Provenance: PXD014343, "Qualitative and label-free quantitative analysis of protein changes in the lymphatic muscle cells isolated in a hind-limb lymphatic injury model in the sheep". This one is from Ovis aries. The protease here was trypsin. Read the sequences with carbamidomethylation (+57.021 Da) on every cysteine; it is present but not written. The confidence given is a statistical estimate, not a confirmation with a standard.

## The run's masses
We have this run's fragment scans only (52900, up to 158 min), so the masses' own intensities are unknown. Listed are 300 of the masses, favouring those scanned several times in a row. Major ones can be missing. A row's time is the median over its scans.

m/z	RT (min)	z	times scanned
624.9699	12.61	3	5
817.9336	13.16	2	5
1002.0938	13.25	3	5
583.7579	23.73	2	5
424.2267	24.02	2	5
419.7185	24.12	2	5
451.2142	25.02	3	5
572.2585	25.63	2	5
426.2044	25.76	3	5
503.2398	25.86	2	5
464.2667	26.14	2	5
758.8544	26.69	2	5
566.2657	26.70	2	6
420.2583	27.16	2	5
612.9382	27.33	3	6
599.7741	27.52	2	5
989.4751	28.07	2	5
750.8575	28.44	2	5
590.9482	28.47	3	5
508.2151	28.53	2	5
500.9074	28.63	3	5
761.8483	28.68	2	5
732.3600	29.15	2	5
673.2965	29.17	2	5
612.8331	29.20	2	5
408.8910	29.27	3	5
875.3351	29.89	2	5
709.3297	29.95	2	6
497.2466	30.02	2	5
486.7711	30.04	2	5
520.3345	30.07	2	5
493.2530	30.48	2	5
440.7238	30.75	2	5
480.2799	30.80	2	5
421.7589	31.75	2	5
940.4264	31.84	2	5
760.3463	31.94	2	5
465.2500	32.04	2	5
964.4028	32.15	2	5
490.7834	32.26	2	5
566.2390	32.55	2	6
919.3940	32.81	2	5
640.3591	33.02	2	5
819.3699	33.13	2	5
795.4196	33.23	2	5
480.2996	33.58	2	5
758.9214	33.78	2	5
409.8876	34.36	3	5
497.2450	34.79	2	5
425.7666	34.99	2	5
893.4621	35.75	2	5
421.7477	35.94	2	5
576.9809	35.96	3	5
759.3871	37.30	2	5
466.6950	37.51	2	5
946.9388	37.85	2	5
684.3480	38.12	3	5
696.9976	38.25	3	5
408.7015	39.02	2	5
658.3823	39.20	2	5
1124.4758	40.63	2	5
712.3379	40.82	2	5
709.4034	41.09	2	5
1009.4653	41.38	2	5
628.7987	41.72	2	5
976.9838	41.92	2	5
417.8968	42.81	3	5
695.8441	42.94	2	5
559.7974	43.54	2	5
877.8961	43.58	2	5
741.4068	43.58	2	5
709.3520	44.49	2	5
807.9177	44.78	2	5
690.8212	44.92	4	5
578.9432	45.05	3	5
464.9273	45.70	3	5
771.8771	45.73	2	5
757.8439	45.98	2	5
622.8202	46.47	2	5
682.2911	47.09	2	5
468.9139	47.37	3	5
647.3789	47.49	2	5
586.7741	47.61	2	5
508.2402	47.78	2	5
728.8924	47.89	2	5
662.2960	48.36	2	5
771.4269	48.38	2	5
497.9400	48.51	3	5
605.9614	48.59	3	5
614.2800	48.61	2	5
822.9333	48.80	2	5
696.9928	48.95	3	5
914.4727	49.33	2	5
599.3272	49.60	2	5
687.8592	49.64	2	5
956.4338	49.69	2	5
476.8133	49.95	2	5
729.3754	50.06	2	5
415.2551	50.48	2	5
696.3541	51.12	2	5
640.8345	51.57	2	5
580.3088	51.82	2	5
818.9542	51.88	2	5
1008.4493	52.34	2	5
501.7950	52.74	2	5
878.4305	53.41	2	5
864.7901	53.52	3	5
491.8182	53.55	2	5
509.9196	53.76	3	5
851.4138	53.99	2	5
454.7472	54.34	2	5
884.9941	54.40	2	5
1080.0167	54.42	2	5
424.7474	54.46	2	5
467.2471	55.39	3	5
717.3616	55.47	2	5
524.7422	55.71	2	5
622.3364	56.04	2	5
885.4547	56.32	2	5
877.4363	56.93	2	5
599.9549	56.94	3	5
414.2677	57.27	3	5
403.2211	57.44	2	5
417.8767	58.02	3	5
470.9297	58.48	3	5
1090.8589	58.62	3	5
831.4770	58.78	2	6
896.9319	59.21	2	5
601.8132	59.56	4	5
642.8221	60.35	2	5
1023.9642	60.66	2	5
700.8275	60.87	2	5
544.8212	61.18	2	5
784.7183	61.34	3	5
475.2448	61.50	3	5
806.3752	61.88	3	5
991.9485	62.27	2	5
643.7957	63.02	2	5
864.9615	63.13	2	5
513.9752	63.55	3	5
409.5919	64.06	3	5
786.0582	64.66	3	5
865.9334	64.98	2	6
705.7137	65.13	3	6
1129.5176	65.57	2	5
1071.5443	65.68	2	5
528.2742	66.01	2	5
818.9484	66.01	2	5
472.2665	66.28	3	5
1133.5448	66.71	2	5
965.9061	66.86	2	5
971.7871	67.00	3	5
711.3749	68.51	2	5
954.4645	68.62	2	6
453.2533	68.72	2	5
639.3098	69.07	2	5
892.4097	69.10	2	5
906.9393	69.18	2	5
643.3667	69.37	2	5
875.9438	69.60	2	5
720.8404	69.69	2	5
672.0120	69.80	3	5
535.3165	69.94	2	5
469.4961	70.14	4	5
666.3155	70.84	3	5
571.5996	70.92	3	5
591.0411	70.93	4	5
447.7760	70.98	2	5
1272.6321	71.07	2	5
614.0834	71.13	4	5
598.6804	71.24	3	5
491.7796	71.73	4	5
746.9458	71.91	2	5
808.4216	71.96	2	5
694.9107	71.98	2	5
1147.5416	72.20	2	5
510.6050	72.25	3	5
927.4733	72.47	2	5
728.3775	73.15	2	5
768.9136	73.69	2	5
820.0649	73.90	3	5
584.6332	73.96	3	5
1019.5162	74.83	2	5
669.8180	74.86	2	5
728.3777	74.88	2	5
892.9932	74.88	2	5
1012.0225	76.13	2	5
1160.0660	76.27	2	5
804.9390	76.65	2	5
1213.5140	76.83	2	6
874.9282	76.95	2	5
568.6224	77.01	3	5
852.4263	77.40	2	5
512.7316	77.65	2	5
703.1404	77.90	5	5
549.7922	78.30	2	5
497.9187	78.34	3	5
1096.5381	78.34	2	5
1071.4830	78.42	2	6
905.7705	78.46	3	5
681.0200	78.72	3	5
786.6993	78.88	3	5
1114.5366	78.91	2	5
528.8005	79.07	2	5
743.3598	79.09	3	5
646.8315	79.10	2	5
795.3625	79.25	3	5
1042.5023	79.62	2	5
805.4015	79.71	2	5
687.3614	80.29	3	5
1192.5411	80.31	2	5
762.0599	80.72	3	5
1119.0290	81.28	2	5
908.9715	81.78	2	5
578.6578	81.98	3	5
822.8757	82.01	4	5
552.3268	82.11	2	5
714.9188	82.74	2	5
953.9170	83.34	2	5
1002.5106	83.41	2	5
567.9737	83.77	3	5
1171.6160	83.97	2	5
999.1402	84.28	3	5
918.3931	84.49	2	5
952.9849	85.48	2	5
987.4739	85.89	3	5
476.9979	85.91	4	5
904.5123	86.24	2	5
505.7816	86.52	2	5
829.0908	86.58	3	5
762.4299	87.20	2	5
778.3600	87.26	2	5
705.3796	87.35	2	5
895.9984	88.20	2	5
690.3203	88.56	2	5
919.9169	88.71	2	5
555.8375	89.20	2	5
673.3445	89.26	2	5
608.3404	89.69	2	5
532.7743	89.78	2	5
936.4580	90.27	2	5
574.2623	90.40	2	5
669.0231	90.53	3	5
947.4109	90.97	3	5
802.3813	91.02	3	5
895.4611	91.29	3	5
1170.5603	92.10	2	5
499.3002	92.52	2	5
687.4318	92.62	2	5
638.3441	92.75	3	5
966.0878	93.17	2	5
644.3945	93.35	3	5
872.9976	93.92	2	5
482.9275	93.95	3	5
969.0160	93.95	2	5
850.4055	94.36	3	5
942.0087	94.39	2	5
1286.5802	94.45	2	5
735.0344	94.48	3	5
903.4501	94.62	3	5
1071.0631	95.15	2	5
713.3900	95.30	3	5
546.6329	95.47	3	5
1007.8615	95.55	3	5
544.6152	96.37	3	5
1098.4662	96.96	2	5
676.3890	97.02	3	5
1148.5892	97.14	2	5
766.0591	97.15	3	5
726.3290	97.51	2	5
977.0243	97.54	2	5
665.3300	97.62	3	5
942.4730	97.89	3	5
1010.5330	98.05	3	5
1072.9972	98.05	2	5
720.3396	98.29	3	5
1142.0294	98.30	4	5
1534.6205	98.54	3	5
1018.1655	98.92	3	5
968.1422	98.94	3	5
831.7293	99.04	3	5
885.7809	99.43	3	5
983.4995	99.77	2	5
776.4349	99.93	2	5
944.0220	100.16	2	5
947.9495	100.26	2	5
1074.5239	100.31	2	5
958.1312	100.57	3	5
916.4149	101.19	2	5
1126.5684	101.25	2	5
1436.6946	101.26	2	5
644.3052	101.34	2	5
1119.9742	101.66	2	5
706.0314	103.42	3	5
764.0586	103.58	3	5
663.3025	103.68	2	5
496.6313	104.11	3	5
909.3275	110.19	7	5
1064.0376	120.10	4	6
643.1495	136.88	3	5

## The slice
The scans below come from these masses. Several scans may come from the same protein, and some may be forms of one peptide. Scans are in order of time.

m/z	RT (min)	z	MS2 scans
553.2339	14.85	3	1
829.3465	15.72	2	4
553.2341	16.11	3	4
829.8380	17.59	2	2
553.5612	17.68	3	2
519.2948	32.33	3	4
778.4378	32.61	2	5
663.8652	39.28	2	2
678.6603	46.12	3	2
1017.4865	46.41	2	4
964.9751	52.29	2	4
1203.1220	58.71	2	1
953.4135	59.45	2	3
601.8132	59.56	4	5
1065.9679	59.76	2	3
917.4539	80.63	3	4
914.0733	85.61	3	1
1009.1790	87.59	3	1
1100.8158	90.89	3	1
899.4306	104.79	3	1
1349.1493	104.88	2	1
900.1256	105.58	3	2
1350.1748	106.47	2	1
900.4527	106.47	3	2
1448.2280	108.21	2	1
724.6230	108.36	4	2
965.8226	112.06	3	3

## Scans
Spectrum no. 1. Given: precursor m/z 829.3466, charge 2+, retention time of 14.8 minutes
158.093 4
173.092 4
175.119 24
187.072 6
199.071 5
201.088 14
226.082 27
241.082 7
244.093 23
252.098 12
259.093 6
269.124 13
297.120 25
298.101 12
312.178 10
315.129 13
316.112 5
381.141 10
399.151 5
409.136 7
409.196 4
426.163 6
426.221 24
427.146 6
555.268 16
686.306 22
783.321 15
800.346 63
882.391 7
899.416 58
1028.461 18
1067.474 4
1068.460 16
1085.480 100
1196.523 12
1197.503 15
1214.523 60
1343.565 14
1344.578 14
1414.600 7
Annotation:
158.093  y1-NH3
173.092  int. AE-CO
175.119  y1
187.072  int. EG
201.088  int. AE
226.082  b2-H2O
241.082  int. EE-H2O
244.093  b2
259.093  int. EE
297.120  b3-H2O
298.101  b3-NH3
312.178  y2
315.129  b3
316.112  int. EEG
409.196  y3-NH3
426.163  b4-H2O
426.221  y3
427.146  b4-NH3
555.268  y4
686.306  y5
783.321  y6-NH3
800.346  y6
882.391  y7-NH3
899.416  y7
1028.461  y8
1067.474  y9-H2O
1068.460  y9-NH3
1085.480  y9
1196.523  y10-H2O
1197.503  y10-NH3
1214.523  y10
1343.565  y11
1344.578  y11 iso1
1414.600  y12
Possible sequences:
- ENAEEGEVNMENHR: very high

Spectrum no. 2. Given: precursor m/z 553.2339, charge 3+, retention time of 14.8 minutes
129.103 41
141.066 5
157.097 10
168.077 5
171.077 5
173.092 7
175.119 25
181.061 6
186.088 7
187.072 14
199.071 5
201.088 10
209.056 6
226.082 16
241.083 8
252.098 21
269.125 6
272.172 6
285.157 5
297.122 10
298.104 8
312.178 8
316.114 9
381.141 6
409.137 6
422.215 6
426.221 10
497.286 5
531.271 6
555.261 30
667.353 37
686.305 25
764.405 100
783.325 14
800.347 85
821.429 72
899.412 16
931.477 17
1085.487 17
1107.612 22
Same neutral mass as scan 1, in a different charge state and at about the same time. The peaks in common include that scan's y1, y2, y3, y4, y5, y6, y7 and y9.
Annotation:
175.119  y1
226.082  b2-H2O
297.122  b3-H2O
298.104  b3-NH3
312.178  y2
316.114  int. EEG
426.221  y3
555.261  y4
686.305  y5
783.325  y6-NH3
800.347  y6
899.412  y7
1085.487  y9
Possible sequences:
- ENAEEGEVNMENHR: very high

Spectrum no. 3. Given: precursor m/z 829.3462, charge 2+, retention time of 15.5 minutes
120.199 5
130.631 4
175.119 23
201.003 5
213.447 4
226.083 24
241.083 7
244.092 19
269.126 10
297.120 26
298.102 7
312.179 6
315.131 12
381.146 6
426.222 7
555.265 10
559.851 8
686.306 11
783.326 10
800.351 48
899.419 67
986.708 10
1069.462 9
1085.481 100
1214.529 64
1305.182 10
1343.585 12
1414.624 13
The same precursor as scan 1. Recurring here: that scan's y2, y3, y4, y5, y6, y7, y9 and y10.
Annotation:
175.119  y1
226.083  b2-H2O
244.092  b2
297.120  b3-H2O
298.102  b3-NH3
312.179  y2
315.131  b3
426.222  y3
555.265  y4
686.306  y5
783.326  y6-NH3
800.351  y6
899.419  y7
1085.481  y9
1214.529  y10
Possible sequences:
- ENAEEGEVNMENHR: very high

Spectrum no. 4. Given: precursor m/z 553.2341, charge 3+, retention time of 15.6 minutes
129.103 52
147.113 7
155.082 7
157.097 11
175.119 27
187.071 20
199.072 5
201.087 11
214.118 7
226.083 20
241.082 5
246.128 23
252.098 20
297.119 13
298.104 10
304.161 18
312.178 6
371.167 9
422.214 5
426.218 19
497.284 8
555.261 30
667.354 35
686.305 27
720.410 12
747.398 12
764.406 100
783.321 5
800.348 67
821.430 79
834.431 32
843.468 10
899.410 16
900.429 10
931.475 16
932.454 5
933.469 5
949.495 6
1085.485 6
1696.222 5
The same precursor as scan 2. Shared peaks include scan 2's y1, y2, y3, y4, y5, y6, y7 and y9.
Annotation:
175.119  y1
226.083  b2-H2O
297.119  b3-H2O
298.104  b3-NH3
312.178  y2
426.218  y3
555.261  y4
686.305  y5
783.321  y6-NH3
800.348  y6
899.410  y7
1085.485  y9
Possible sequences:
- ENAEEGEVNMENHR: very high

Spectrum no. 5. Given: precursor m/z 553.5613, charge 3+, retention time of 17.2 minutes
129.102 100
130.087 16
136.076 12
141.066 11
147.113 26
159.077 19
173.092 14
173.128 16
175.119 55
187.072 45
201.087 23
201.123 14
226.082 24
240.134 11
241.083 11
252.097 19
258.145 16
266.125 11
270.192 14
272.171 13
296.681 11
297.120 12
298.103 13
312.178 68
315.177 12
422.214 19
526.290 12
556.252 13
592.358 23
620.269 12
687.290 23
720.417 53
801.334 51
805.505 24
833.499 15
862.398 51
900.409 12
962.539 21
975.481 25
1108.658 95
Compared with scan 4, this peptide measures about 0.98 Da heavier. The peaks in common include that scan's y1 and y2. Moved by the same mass: scan 4's y4 to 556.252, y5 to 687.290, y6 to 801.334, y7 to 900.409.
Annotation:
175.119  y1
226.082  b2-H2O
297.120  b3-H2O
298.103  b3-NH3
312.178  y2
556.252  y4
687.290  y5
801.334  y6
900.409  y7
Possible sequences:
- ENAEEGEVNMEN[Deamidated]HR: high

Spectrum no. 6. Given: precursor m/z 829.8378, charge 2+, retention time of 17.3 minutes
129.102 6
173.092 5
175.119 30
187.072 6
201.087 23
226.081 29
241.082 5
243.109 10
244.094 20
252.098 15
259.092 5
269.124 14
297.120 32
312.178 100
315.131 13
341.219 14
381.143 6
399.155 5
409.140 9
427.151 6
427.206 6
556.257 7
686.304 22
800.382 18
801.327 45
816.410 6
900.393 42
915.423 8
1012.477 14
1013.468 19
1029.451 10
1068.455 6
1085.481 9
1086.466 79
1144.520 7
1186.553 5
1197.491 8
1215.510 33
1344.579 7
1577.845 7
Same neutral mass as scan 5, at another charge and at about the same time. Recurring here: scan 5's y1, y2, y6 and y7.
Annotation:
173.092  int. AE-CO
175.119  y1
187.072  int. EG
201.087  int. AE
226.081  b2-H2O
241.082  int. EE-H2O
244.094  b2
259.092  int. EE
297.120  b3-H2O
312.178  y2
315.131  b3
427.151  b4-NH3
427.206  y3
801.327  y6
900.393  y7
1029.451  y8
1068.455  y9-H2O
1086.466  y9
1197.491  y10-H2O
1215.510  y10
Possible sequences:
- ENAEEGEVNMEN[Deamidated]HR: high

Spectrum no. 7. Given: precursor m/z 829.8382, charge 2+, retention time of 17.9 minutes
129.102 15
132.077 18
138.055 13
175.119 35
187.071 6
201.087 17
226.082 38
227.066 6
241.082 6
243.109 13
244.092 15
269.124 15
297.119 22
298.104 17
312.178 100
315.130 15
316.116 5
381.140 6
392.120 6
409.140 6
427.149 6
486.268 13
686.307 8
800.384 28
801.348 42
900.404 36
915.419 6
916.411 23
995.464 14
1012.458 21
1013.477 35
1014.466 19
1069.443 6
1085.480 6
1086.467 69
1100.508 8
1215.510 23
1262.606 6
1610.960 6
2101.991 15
The same neutral mass as scan 5, at another charge. A modification may sit on another residue here, which would move the fragments between the two sites. Recurring here: scan 5's y1, y2 and y7.
Annotation:
175.119  y1
187.071  int. EG
201.087  int. AE
226.082  b2-H2O
227.066  b2-NH3
244.092  b2
297.119  b3-H2O
298.104  b3-NH3
312.178  y2
315.130  b3
316.116  int. EEG
427.149  b4-NH3
686.307  y5
900.404  y7
1069.443  y9-NH3
1086.467  y9
1215.510  y10
Possible sequences:
- ENAEEGEVN[Deamidated]MENHR: moderate
- ENAEEGEVNMEN[Deamidated]HR: very low
Too few site-determining ions to place the modification firmly.

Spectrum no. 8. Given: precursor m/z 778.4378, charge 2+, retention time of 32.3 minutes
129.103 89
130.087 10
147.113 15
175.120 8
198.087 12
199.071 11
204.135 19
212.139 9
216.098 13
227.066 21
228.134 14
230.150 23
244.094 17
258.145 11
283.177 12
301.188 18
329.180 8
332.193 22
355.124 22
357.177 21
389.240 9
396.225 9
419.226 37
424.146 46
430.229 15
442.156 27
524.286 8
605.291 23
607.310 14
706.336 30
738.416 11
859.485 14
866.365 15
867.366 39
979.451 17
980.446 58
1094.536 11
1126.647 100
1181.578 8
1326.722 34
Annotation:
129.103  y1-H2O
130.087  y1-NH3
147.113  y1
212.139  b2-H2O
230.150  b2
258.145  y2-H2O
283.177  b3-H2O
301.188  b3
329.180  int. KAE
389.240  y3
396.225  int. PAVQ
430.229  b4
524.286  int. PAVQQ
859.485  y7
1126.647  y10
1326.722  y12
Possible sequences:
- TKAEPAVQQTLLEK: high

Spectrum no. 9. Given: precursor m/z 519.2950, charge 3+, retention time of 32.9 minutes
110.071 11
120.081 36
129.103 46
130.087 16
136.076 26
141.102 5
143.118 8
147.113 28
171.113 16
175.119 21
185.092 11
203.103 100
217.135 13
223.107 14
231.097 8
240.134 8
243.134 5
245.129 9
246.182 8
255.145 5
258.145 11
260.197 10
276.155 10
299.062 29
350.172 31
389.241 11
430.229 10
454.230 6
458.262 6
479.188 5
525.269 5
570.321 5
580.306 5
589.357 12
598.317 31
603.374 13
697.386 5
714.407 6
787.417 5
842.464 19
The same neutral mass as scan 8, at another charge. The peaks in common include scan 8's b4, y1 and y3.
Annotation:
129.103  y1-H2O
130.087  y1-NH3
147.113  y1
258.145  y2-H2O
276.155  y2
389.241  y3
430.229  b4
570.321  a6
580.306  b6-H2O
598.317  b6
603.374  y5
697.386  b7
714.407  y6-NH3
842.464  y7-NH3
Possible sequences:
- TKAEPAVQQTLLEK: very high

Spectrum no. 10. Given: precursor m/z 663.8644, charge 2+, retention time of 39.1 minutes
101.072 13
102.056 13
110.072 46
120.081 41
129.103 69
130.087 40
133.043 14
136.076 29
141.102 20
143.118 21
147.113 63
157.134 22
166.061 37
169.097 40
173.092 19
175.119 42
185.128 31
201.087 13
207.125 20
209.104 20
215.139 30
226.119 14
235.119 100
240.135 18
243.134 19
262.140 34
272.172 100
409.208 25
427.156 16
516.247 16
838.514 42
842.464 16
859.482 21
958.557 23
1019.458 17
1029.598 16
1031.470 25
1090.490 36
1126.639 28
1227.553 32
Compared with scan 8, this peptide measures about 229.15 Da lighter. Recurring here: scan 8's y1, y7 and y10. Shifted by that mass: scan 8's b4 to 201.087 (b2 here).
Annotation:
101.072  immonium Q
102.056  immonium E
129.103  y1-H2O
130.087  y1-NH3
147.113  y1
173.092  a2
201.087  b2
842.464  y7-NH3
859.482  y7
958.557  y8
1029.598  y9
1126.639  y10
Possible sequences:
- AEPAVQQTLLEK: high

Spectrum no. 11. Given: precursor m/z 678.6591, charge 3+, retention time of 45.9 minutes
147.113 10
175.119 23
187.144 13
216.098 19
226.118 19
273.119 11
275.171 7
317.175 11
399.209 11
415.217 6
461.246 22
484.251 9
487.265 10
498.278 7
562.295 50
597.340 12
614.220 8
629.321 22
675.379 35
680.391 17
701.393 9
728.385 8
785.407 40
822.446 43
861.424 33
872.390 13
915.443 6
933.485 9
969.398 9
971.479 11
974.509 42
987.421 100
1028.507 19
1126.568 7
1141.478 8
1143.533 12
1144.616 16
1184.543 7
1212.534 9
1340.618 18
Annotation:
175.119  y1
216.098  int. TGG
226.118  int. PQ
461.246  y5
484.251  b4
562.295  y6
597.340  b5
675.379  y7
822.446  y8
872.390  b7
933.485  y9-NH3
987.421  b8
1184.543  a10
1212.534  b10
Possible sequences:
- RPTEICDDPQFITGGATR: very high

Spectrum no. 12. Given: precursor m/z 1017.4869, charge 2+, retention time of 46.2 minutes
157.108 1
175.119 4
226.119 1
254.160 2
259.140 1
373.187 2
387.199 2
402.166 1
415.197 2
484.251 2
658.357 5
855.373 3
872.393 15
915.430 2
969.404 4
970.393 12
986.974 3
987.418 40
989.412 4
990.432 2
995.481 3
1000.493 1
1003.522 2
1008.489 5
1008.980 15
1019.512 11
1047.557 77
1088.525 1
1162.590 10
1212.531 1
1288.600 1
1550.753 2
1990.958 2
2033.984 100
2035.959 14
Same neutral mass as scan 11, at another charge and at about the same time. The peaks in common include that scan's b4, b7, b8, b10 and y1.
Annotation:
157.108  y1-H2O
175.119  y1
226.119  int. PQ
254.160  b2
259.140  y2-NH3
373.187  int. PQF
387.199  y4-NH3
484.251  b4
658.357  y7-NH3
855.373  b7-NH3
872.393  b7
969.404  b8-H2O
970.393  b8-NH3
987.418  b8
1008.489  p-H2O++
1008.980  p-NH3++
1047.557  y10
1162.590  y11
1212.531  b10
Possible sequences:
- RPTEICDDPQFITGGATR: high

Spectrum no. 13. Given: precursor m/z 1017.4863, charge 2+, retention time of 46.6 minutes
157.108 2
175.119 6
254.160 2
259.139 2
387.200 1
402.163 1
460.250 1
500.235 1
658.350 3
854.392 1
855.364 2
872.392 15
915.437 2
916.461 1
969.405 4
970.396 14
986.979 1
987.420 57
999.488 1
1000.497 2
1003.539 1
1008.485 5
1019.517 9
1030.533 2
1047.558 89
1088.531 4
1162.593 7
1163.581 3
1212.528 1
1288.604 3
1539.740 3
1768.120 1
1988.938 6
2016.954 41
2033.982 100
Same precursor as scan 12 and at about the same time. Shared peaks include that scan's b2, b7, b8, b10, y1, y10 and y11.
Annotation:
157.108  y1-H2O
175.119  y1
254.160  b2
259.139  y2-NH3
387.200  y4-NH3
658.350  y7-NH3
854.392  b7-H2O
855.364  b7-NH3
872.392  b7
969.405  b8-H2O
970.396  b8-NH3
987.420  b8
1008.485  p-H2O++
1030.533  y10-NH3
1047.558  y10
1162.593  y11
1212.528  b10
2033.982  p
Possible sequences:
- RPTEICDDPQFITGGATR: high

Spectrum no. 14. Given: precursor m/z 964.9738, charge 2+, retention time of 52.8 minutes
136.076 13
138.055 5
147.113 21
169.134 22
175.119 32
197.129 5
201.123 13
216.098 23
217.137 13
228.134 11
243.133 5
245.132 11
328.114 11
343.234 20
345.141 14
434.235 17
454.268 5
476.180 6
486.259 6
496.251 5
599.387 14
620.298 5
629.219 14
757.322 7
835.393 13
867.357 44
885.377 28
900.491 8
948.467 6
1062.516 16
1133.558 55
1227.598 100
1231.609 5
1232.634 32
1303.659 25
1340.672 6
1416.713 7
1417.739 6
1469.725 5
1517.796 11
Annotation:
147.113  y1
217.137  a2
245.132  b2
328.114  int. PDD
343.234  y3
345.141  int. SQE
454.268  y4-NH3
476.180  int. MSQE
599.387  y5
629.219  int. PDDWD
900.491  y7
1227.598  y10
1340.672  y11
1469.725  y12
Possible sequences:
- LMSQELPDDWDKQPVK: very high

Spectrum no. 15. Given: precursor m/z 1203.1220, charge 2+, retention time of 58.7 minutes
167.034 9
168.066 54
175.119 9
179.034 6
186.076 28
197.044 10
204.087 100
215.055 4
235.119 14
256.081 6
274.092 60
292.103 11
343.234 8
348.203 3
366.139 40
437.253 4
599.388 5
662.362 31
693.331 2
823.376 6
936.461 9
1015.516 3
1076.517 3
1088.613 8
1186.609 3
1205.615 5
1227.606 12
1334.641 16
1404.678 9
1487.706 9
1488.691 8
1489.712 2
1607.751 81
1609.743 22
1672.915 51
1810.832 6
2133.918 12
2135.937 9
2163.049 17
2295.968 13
Annotation:
343.234  y3
599.388  y5
1015.516  y8
1227.606  y10
1487.706  b13-NH3
2163.049  y18
Possible sequences:
- IKPHLMSQELPDDWDKQPVK as its M+1 isotope: moderate

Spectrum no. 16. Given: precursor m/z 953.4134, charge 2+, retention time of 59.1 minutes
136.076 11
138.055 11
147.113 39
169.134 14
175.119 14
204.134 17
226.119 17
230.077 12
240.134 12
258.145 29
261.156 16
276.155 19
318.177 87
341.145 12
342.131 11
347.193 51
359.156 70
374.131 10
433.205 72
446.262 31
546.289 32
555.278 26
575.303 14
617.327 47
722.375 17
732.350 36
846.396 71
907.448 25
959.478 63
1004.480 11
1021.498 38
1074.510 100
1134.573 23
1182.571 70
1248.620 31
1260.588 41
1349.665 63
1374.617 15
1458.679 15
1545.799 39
Annotation:
147.113  y1
204.134  y2
230.077  int. ND
261.156  y3
318.177  y4
374.131  int. SGND
433.205  y5
546.289  y6
617.327  y7
732.350  y8
846.396  y9
959.478  y10
1074.510  y11
1260.588  y12
Possible sequences:
- GTSGNDNWDLNDALDGGGK: very high

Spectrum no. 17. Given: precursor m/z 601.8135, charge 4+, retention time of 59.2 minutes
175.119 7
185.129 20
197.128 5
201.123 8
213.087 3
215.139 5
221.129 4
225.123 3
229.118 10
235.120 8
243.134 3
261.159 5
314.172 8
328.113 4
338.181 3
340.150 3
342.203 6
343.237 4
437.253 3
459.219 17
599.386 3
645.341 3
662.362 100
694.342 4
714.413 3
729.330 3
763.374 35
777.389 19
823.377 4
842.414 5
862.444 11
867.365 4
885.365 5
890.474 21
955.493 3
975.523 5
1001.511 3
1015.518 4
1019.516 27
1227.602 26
Relative to scan 14, this peptide measures about 475.29 Da heavier. The peaks in common include scan 14's y3, y5 and y10.
Annotation:
197.128  b5+++
343.237  y3
599.386  y5
714.413  y6
1015.518  y8
1227.602  y10
Possible sequences:
- IKPHLMSQELPDDWDKQPVK: high

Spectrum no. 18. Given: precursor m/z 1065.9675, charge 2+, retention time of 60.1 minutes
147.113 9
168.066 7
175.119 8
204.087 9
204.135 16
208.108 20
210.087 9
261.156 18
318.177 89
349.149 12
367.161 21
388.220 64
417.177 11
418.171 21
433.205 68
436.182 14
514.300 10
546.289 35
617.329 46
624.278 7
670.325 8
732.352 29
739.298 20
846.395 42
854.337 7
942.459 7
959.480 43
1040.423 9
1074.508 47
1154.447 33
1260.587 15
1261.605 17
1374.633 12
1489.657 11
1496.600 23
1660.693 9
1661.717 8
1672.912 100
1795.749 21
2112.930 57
Relative to scan 16, this peptide measures about 225.11 Da heavier. The peaks in common include scan 16's y5, y6, y7, y8, y9, y10, y11 and y12.
Annotation:
147.113  y1
204.135  y2
208.108  b2-H2O
261.156  y3
318.177  y4
367.161  b4-NH3
433.205  y5
546.289  y6
617.329  y7
624.278  b7-H2O
732.352  y8
739.298  b8-H2O
846.395  y9
854.337  b9-NH3
942.459  y10-NH3
959.480  y10
1074.508  y11
1154.447  b11-H2O
1260.587  y12
1374.633  y13
1489.657  y14
1496.600  b14-H2O
1795.749  b17-H2O
Possible sequences:
- QPGTSGNDNWDLNDALDGGGK: very high

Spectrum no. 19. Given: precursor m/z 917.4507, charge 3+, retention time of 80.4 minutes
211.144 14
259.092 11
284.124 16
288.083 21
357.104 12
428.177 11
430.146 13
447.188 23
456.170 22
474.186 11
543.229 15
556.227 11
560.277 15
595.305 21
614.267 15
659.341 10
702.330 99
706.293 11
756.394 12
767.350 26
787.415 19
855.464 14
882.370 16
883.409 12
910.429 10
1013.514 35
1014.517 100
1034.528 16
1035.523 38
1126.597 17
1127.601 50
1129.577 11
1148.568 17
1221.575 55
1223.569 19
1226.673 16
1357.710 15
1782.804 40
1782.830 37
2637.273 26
Annotation:
211.144  b2
284.124  int. PGE
288.083  int. DGD
447.188  int. PGEY
595.305  y4
659.341  int. PGEYIV
767.350  y6
882.370  y7
883.409  y15-NH3++
1221.575  y10
1223.569  b22-NH3++
1782.804  y15
2637.273  y23
Possible sequences:
- LPPGEYIVVPSTFEPNKDGDFCIR: high

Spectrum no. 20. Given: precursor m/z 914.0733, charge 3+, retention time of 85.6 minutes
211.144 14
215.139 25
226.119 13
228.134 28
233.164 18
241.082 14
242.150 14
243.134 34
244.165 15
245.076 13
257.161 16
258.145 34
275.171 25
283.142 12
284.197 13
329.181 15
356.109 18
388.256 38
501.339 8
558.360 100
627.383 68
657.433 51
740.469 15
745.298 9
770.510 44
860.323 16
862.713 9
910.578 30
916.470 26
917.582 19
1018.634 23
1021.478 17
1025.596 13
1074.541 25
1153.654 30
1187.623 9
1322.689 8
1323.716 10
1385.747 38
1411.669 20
Annotation:
215.139  a2
242.150  int. IQ
243.134  b2
245.076  int. ED
257.161  y2-H2O
258.145  y2-NH3
275.171  y2
284.197  int. GLI
388.256  y3
501.339  y4
558.360  y5
657.433  y6
745.298  b6
770.510  y7
860.323  b7
917.582  y8
1018.634  y9
Possible sequences:
- LEEEDEDQEDGESGCTFLVGLIQK: very high

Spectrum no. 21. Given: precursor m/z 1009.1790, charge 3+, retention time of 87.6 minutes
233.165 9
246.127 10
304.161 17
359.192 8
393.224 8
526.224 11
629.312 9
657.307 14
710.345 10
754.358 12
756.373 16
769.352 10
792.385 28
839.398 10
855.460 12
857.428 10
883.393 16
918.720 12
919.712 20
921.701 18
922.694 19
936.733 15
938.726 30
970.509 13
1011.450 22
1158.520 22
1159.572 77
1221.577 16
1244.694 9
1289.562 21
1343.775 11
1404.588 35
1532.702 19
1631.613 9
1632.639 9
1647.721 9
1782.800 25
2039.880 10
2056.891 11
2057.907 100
Annotation:
883.393  y15-NH3++
1221.577  y10
1782.800  y15
Possible sequences:
- FKLPPGEYIVVPSTFEPNKDGDFCIR: low
Likely also present: LLIQHPLDSQVVMNEFPAAQPLYDER, charge 3, m/z 1008.51; its peaks: y2 304.161, y6 792.385, y10 1159.572, b11 1244.694, b12 1343.775

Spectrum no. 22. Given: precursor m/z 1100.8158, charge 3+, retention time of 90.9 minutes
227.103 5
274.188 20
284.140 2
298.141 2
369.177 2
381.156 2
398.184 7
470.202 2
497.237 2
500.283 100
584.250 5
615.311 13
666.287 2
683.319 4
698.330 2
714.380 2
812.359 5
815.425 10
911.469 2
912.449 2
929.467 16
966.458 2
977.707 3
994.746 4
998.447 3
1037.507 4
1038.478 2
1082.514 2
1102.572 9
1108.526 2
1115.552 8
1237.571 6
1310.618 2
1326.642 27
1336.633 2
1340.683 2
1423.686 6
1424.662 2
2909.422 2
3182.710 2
Annotation:
227.103  int. PE
274.188  y2
284.140  int. PW
381.156  b3-NH3
398.184  b3
470.202  int. PWGE
500.283  y4
584.250  b5
615.311  y5
666.287  b6-NH3
683.319  b6
714.380  y6
812.359  b7
815.425  y7
911.469  y8-H2O
912.449  y8-NH3
929.467  y8
998.447  b8
1115.552  y9
1326.642  y11
Possible sequences:
- NPWGEVEWTGQWNDNCPNWNTVDPEVR as its M+1 isotope: high

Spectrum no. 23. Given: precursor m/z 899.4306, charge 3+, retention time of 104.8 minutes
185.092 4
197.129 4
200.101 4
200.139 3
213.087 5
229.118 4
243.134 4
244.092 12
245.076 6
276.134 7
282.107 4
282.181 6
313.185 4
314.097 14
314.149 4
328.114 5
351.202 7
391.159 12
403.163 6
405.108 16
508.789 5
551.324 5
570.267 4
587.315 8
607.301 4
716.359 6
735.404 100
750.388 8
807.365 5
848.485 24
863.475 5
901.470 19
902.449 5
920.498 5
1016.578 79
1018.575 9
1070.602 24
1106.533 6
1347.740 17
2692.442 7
Annotation:
185.092  int. PS
200.101  int. AGA
213.087  int. DP
243.134  int. LE
244.092  int. QD
245.076  b2
276.134  int. FQ
282.181  int. PAL
313.185  int. AGAL
351.202  y3
391.159  int. FQD
403.163  int. ECL
405.108  b3
508.789  y10++
551.324  y5
735.404  y7
848.485  y8
1016.578  y10
1347.740  y13
Possible sequences:
- DECLEAGALFQDPSFPALPSSLGFK: high

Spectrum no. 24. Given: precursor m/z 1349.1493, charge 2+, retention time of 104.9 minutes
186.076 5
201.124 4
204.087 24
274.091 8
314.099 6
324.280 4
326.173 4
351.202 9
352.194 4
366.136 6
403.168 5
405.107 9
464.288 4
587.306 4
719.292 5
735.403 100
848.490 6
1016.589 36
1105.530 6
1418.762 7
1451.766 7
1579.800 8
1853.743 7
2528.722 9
Annotation:
201.124  int. SL
351.202  y3
403.168  int. ECL
405.107  b3
464.288  y4
735.403  y7
848.490  y8
1016.589  y10
Possible sequences:
- DECLEAGALFQDPSFPALPSSLGFK as its M+1 isotope: high

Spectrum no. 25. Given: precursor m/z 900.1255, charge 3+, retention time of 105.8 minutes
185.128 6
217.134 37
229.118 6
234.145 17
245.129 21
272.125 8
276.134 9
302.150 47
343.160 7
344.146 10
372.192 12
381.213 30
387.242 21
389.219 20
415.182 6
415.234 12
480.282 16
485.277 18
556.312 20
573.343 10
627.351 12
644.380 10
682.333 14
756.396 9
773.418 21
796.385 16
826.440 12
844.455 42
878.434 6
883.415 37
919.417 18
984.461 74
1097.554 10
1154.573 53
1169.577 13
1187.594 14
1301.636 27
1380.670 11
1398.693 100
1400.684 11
Annotation:
185.128  int. LA
217.134  int. PF-CO
229.118  int. ID
234.145  y2
245.129  int. PF
272.125  int. AAE
276.134  b2
302.150  int. PFG
343.160  int. AAEA
344.146  int. IDD
372.192  b3-NH3
381.213  y3
389.219  b3
415.182  int. AIDD
415.234  int. IPFG
480.282  y4
485.277  b4-NH3
556.312  b5-NH3
573.343  b5
627.351  b6-NH3
644.380  b6
682.333  y6
756.396  y14++
773.418  b7
796.385  y7
826.440  b8-H2O
844.455  b8
883.415  y8
984.461  y9
1097.554  y10
1154.573  y11
1169.577  b11-H2O
1187.594  b11
1301.636  y12
1380.670  y13-H2O
1398.693  y13
Possible sequences:
- QFLLAAEAIDDIPFGITSNSDVFSK: very high

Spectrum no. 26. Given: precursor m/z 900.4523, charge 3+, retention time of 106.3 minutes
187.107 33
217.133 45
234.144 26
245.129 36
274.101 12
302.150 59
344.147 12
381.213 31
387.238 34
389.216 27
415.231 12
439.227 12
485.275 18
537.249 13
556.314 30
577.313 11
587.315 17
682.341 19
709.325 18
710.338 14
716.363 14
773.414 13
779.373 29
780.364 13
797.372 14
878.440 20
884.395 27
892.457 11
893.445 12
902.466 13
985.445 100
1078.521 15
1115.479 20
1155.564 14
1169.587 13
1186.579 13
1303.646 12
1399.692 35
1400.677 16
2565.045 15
Compared with scan 25, this peptide measures about 0.98 Da heavier. Shared peaks include that scan's b3, b7, y2, y3 and y6. Moved by the same mass: scan 25's y7 to 797.372, y8 to 884.395, y9 to 985.445, y11 to 1155.564, y13 to 1399.692.
Annotation:
217.133  int. PF-CO
234.144  y2
245.129  int. PF
302.150  int. PFG
344.147  int. IDD
381.213  y3
389.216  b3
415.231  int. IPFG
485.275  b4-NH3
556.314  b5-NH3
682.341  y6
773.414  b7
797.372  y7
884.395  y8
985.445  y9
1155.564  y11
1169.587  b11-H2O
1399.692  y13
Possible sequences:
- QFLLAAEAIDDIPFGITSN[Deamidated]SDVFSK: high

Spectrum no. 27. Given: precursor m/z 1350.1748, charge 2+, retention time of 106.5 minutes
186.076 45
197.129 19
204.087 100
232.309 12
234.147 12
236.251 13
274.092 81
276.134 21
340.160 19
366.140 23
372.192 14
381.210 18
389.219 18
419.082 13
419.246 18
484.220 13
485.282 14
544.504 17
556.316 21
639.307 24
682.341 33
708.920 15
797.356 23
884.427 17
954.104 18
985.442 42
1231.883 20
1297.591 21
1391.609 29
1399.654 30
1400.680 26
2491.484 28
The same neutral mass as scan 26, at another charge and at about the same time. Shared peaks include that scan's b3, y2, y3, y6, y7 and y9.
Annotation:
234.147  y2
276.134  b2
372.192  b3-NH3
381.210  y3
389.219  b3
485.282  b4-NH3
556.316  b5-NH3
682.341  y6
797.356  y7
985.442  y9
1399.654  y13
Possible sequences:
- QFLLAAEAIDDIPFGITSN[Deamidated]SDVFSK: high

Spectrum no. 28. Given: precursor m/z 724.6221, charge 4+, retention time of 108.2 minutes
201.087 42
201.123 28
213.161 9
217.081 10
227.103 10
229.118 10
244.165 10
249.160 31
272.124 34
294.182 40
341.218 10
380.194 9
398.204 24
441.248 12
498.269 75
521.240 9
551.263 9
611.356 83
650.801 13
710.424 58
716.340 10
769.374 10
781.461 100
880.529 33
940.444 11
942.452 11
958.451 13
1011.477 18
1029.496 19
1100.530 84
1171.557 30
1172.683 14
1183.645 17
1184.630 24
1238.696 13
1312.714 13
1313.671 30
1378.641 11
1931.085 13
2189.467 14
Annotation:
201.087  int. AE
201.123  int. LS
213.161  int. LV
217.081  int. ES
229.118  int. VE
272.124  int. AAE
294.182  y2
341.218  int. AVIG
380.194  b5-H2O
398.204  b5
441.248  y3
498.269  y4
611.356  y5
710.424  y6
781.461  y7
880.529  y8
940.444  b11-H2O
958.451  b11
1011.477  b12-H2O
1029.496  b12
1100.530  b13
1171.557  b14
1183.645  y11
Possible sequences:
- TGPAASTLSDGAAAEALVESSEVAVIGFFK: high

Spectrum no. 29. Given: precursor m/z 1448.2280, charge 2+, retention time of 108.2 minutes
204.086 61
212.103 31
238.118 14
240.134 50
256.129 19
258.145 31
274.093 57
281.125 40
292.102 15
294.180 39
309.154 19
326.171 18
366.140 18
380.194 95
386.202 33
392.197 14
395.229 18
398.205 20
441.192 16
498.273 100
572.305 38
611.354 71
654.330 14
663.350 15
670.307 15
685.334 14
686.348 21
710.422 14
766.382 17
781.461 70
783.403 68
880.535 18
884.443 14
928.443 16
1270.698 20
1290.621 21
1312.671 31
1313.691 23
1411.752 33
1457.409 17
Same neutral mass as scan 28, at another charge and at about the same time. Shared peaks include that scan's b5, y2, y4, y5, y6, y7 and y8.
Annotation:
238.118  b3-H2O
240.134  int. PAA
256.129  b3
294.180  y2
309.154  b4-H2O
380.194  b5-H2O
398.205  b5
498.273  y4
611.354  y5
710.422  y6
781.461  y7
880.535  y8
1312.671  y12
1411.752  y13
Possible sequences:
- TGPAASTLSDGAAAEALVESSEVAVIGFFK: high

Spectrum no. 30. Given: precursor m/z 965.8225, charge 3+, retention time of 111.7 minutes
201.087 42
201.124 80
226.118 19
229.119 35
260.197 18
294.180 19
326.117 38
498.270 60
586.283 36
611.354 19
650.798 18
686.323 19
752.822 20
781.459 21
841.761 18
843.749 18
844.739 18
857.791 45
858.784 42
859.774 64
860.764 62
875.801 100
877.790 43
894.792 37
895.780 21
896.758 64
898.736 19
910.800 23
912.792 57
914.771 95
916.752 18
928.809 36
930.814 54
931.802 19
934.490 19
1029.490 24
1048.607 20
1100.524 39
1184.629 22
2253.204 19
The same neutral mass as scan 29, at another charge, but 3 min later. The peaks in common include scan 29's y2, y4, y5 and y7.
Annotation:
294.180  y2
498.270  y4
586.283  b7
611.354  y5
781.459  y7
1029.490  b12
1100.524  b13
Possible sequences:
- TGPAASTLSDGAAAEALVESSEVAVIGFFK: low

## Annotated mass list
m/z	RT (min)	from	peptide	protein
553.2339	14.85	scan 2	ENAEEGEVNMENHR	CD99
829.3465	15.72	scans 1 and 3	ENAEEGEVNMENHR	CD99
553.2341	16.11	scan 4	ENAEEGEVNMENHR	CD99
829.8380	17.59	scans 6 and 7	ENAEEGEVNMEN[Deamidated]HR	CD99
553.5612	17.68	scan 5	ENAEEGEVNMEN[Deamidated]HR	CD99
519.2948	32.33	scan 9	TKAEPAVQQTLLEK	CD99
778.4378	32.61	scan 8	TKAEPAVQQTLLEK	CD99
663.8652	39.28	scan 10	AEPAVQQTLLEK	CD99
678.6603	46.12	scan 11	RPTEICDDPQFITGGATR	Calpain-2 catalytic subunit (A0A6P3CWW1)
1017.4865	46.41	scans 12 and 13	RPTEICDDPQFITGGATR	Calpain-2 catalytic subunit (A0A6P3CWW1)
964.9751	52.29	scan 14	LMSQELPDDWDKQPVK	Protein disulfide-isomerase (A0A835ZYF0)
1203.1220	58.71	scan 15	IKPHLMSQELPDDWDKQPVK as its M+1 isotope (uncertain)	Protein disulfide-isomerase (A0A835ZYF0), if the peptide is right
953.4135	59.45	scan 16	GTSGNDNWDLNDALDGGGK	CD99
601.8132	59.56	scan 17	IKPHLMSQELPDDWDKQPVK	Protein disulfide-isomerase (A0A835ZYF0)
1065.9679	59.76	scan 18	QPGTSGNDNWDLNDALDGGGK	CD99
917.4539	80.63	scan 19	LPPGEYIVVPSTFEPNKDGDFCIR	Calpain-2 catalytic subunit (A0A6P3CWW1)
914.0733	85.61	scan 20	LEEEDEDQEDGESGCTFLVGLIQK	Calpain-2 catalytic subunit (A0A6P3CWW1)
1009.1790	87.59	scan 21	FKLPPGEYIVVPSTFEPNKDGDFCIR (uncertain)	Calpain-2 catalytic subunit (A0A6P3CWW1), if the peptide is right
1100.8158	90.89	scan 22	NPWGEVEWTGQWNDNCPNWNTVDPEVR as its M+1 isotope	Calpain-2 catalytic subunit (A0A6P3CWW1)
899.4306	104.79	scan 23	DECLEAGALFQDPSFPALPSSLGFK	Calpain-2 catalytic subunit (A0A6P3CWW1)
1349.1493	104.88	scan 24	DECLEAGALFQDPSFPALPSSLGFK as its M+1 isotope	Calpain-2 catalytic subunit (A0A6P3CWW1)
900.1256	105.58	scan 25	QFLLAAEAIDDIPFGITSNSDVFSK	Protein disulfide-isomerase (A0A835ZYF0)
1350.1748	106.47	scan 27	QFLLAAEAIDDIPFGITSN[Deamidated]SDVFSK	Protein disulfide-isomerase (A0A835ZYF0)
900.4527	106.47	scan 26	QFLLAAEAIDDIPFGITSN[Deamidated]SDVFSK	Protein disulfide-isomerase (A0A835ZYF0)
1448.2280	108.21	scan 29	TGPAASTLSDGAAAEALVESSEVAVIGFFK	Protein disulfide-isomerase (A0A835ZYF0)
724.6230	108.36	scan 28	TGPAASTLSDGAAAEALVESSEVAVIGFFK	Protein disulfide-isomerase (A0A835ZYF0)
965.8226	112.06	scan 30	TGPAASTLSDGAAAEALVESSEVAVIGFFK (uncertain)	Protein disulfide-isomerase (A0A835ZYF0), if the peptide is right

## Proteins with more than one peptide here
- Scans 1, 2, 3, 4, 5, 6, 7, 8, 9, 10, 16 and 18: 5 peptides of Uncharacterized protein (CD99, A0AC11E3S2). These scans cover residues 131-151 and 211-238 of its 238 residues.
- Scans 11, 12, 13, 19, 20, 22, 23 and 24: 5 peptides of Calpain-2 catalytic subunit (JEQ12_003585, A0A6P3CWW1). These scans cover residues 37-61, 77-94, 286-312, 391-414 and 477-500 of its 700 residues. Scan 21 may belong here too.
- Scans 14, 17, 25, 26, 27, 28 and 29: 4 peptides of Protein disulfide-isomerase (JEQ12_002549, A0A835ZYF0). These scans cover residues 135-164, 173-197 and 353-372 of its 813 residues. Scans 15 and 30 may belong here too.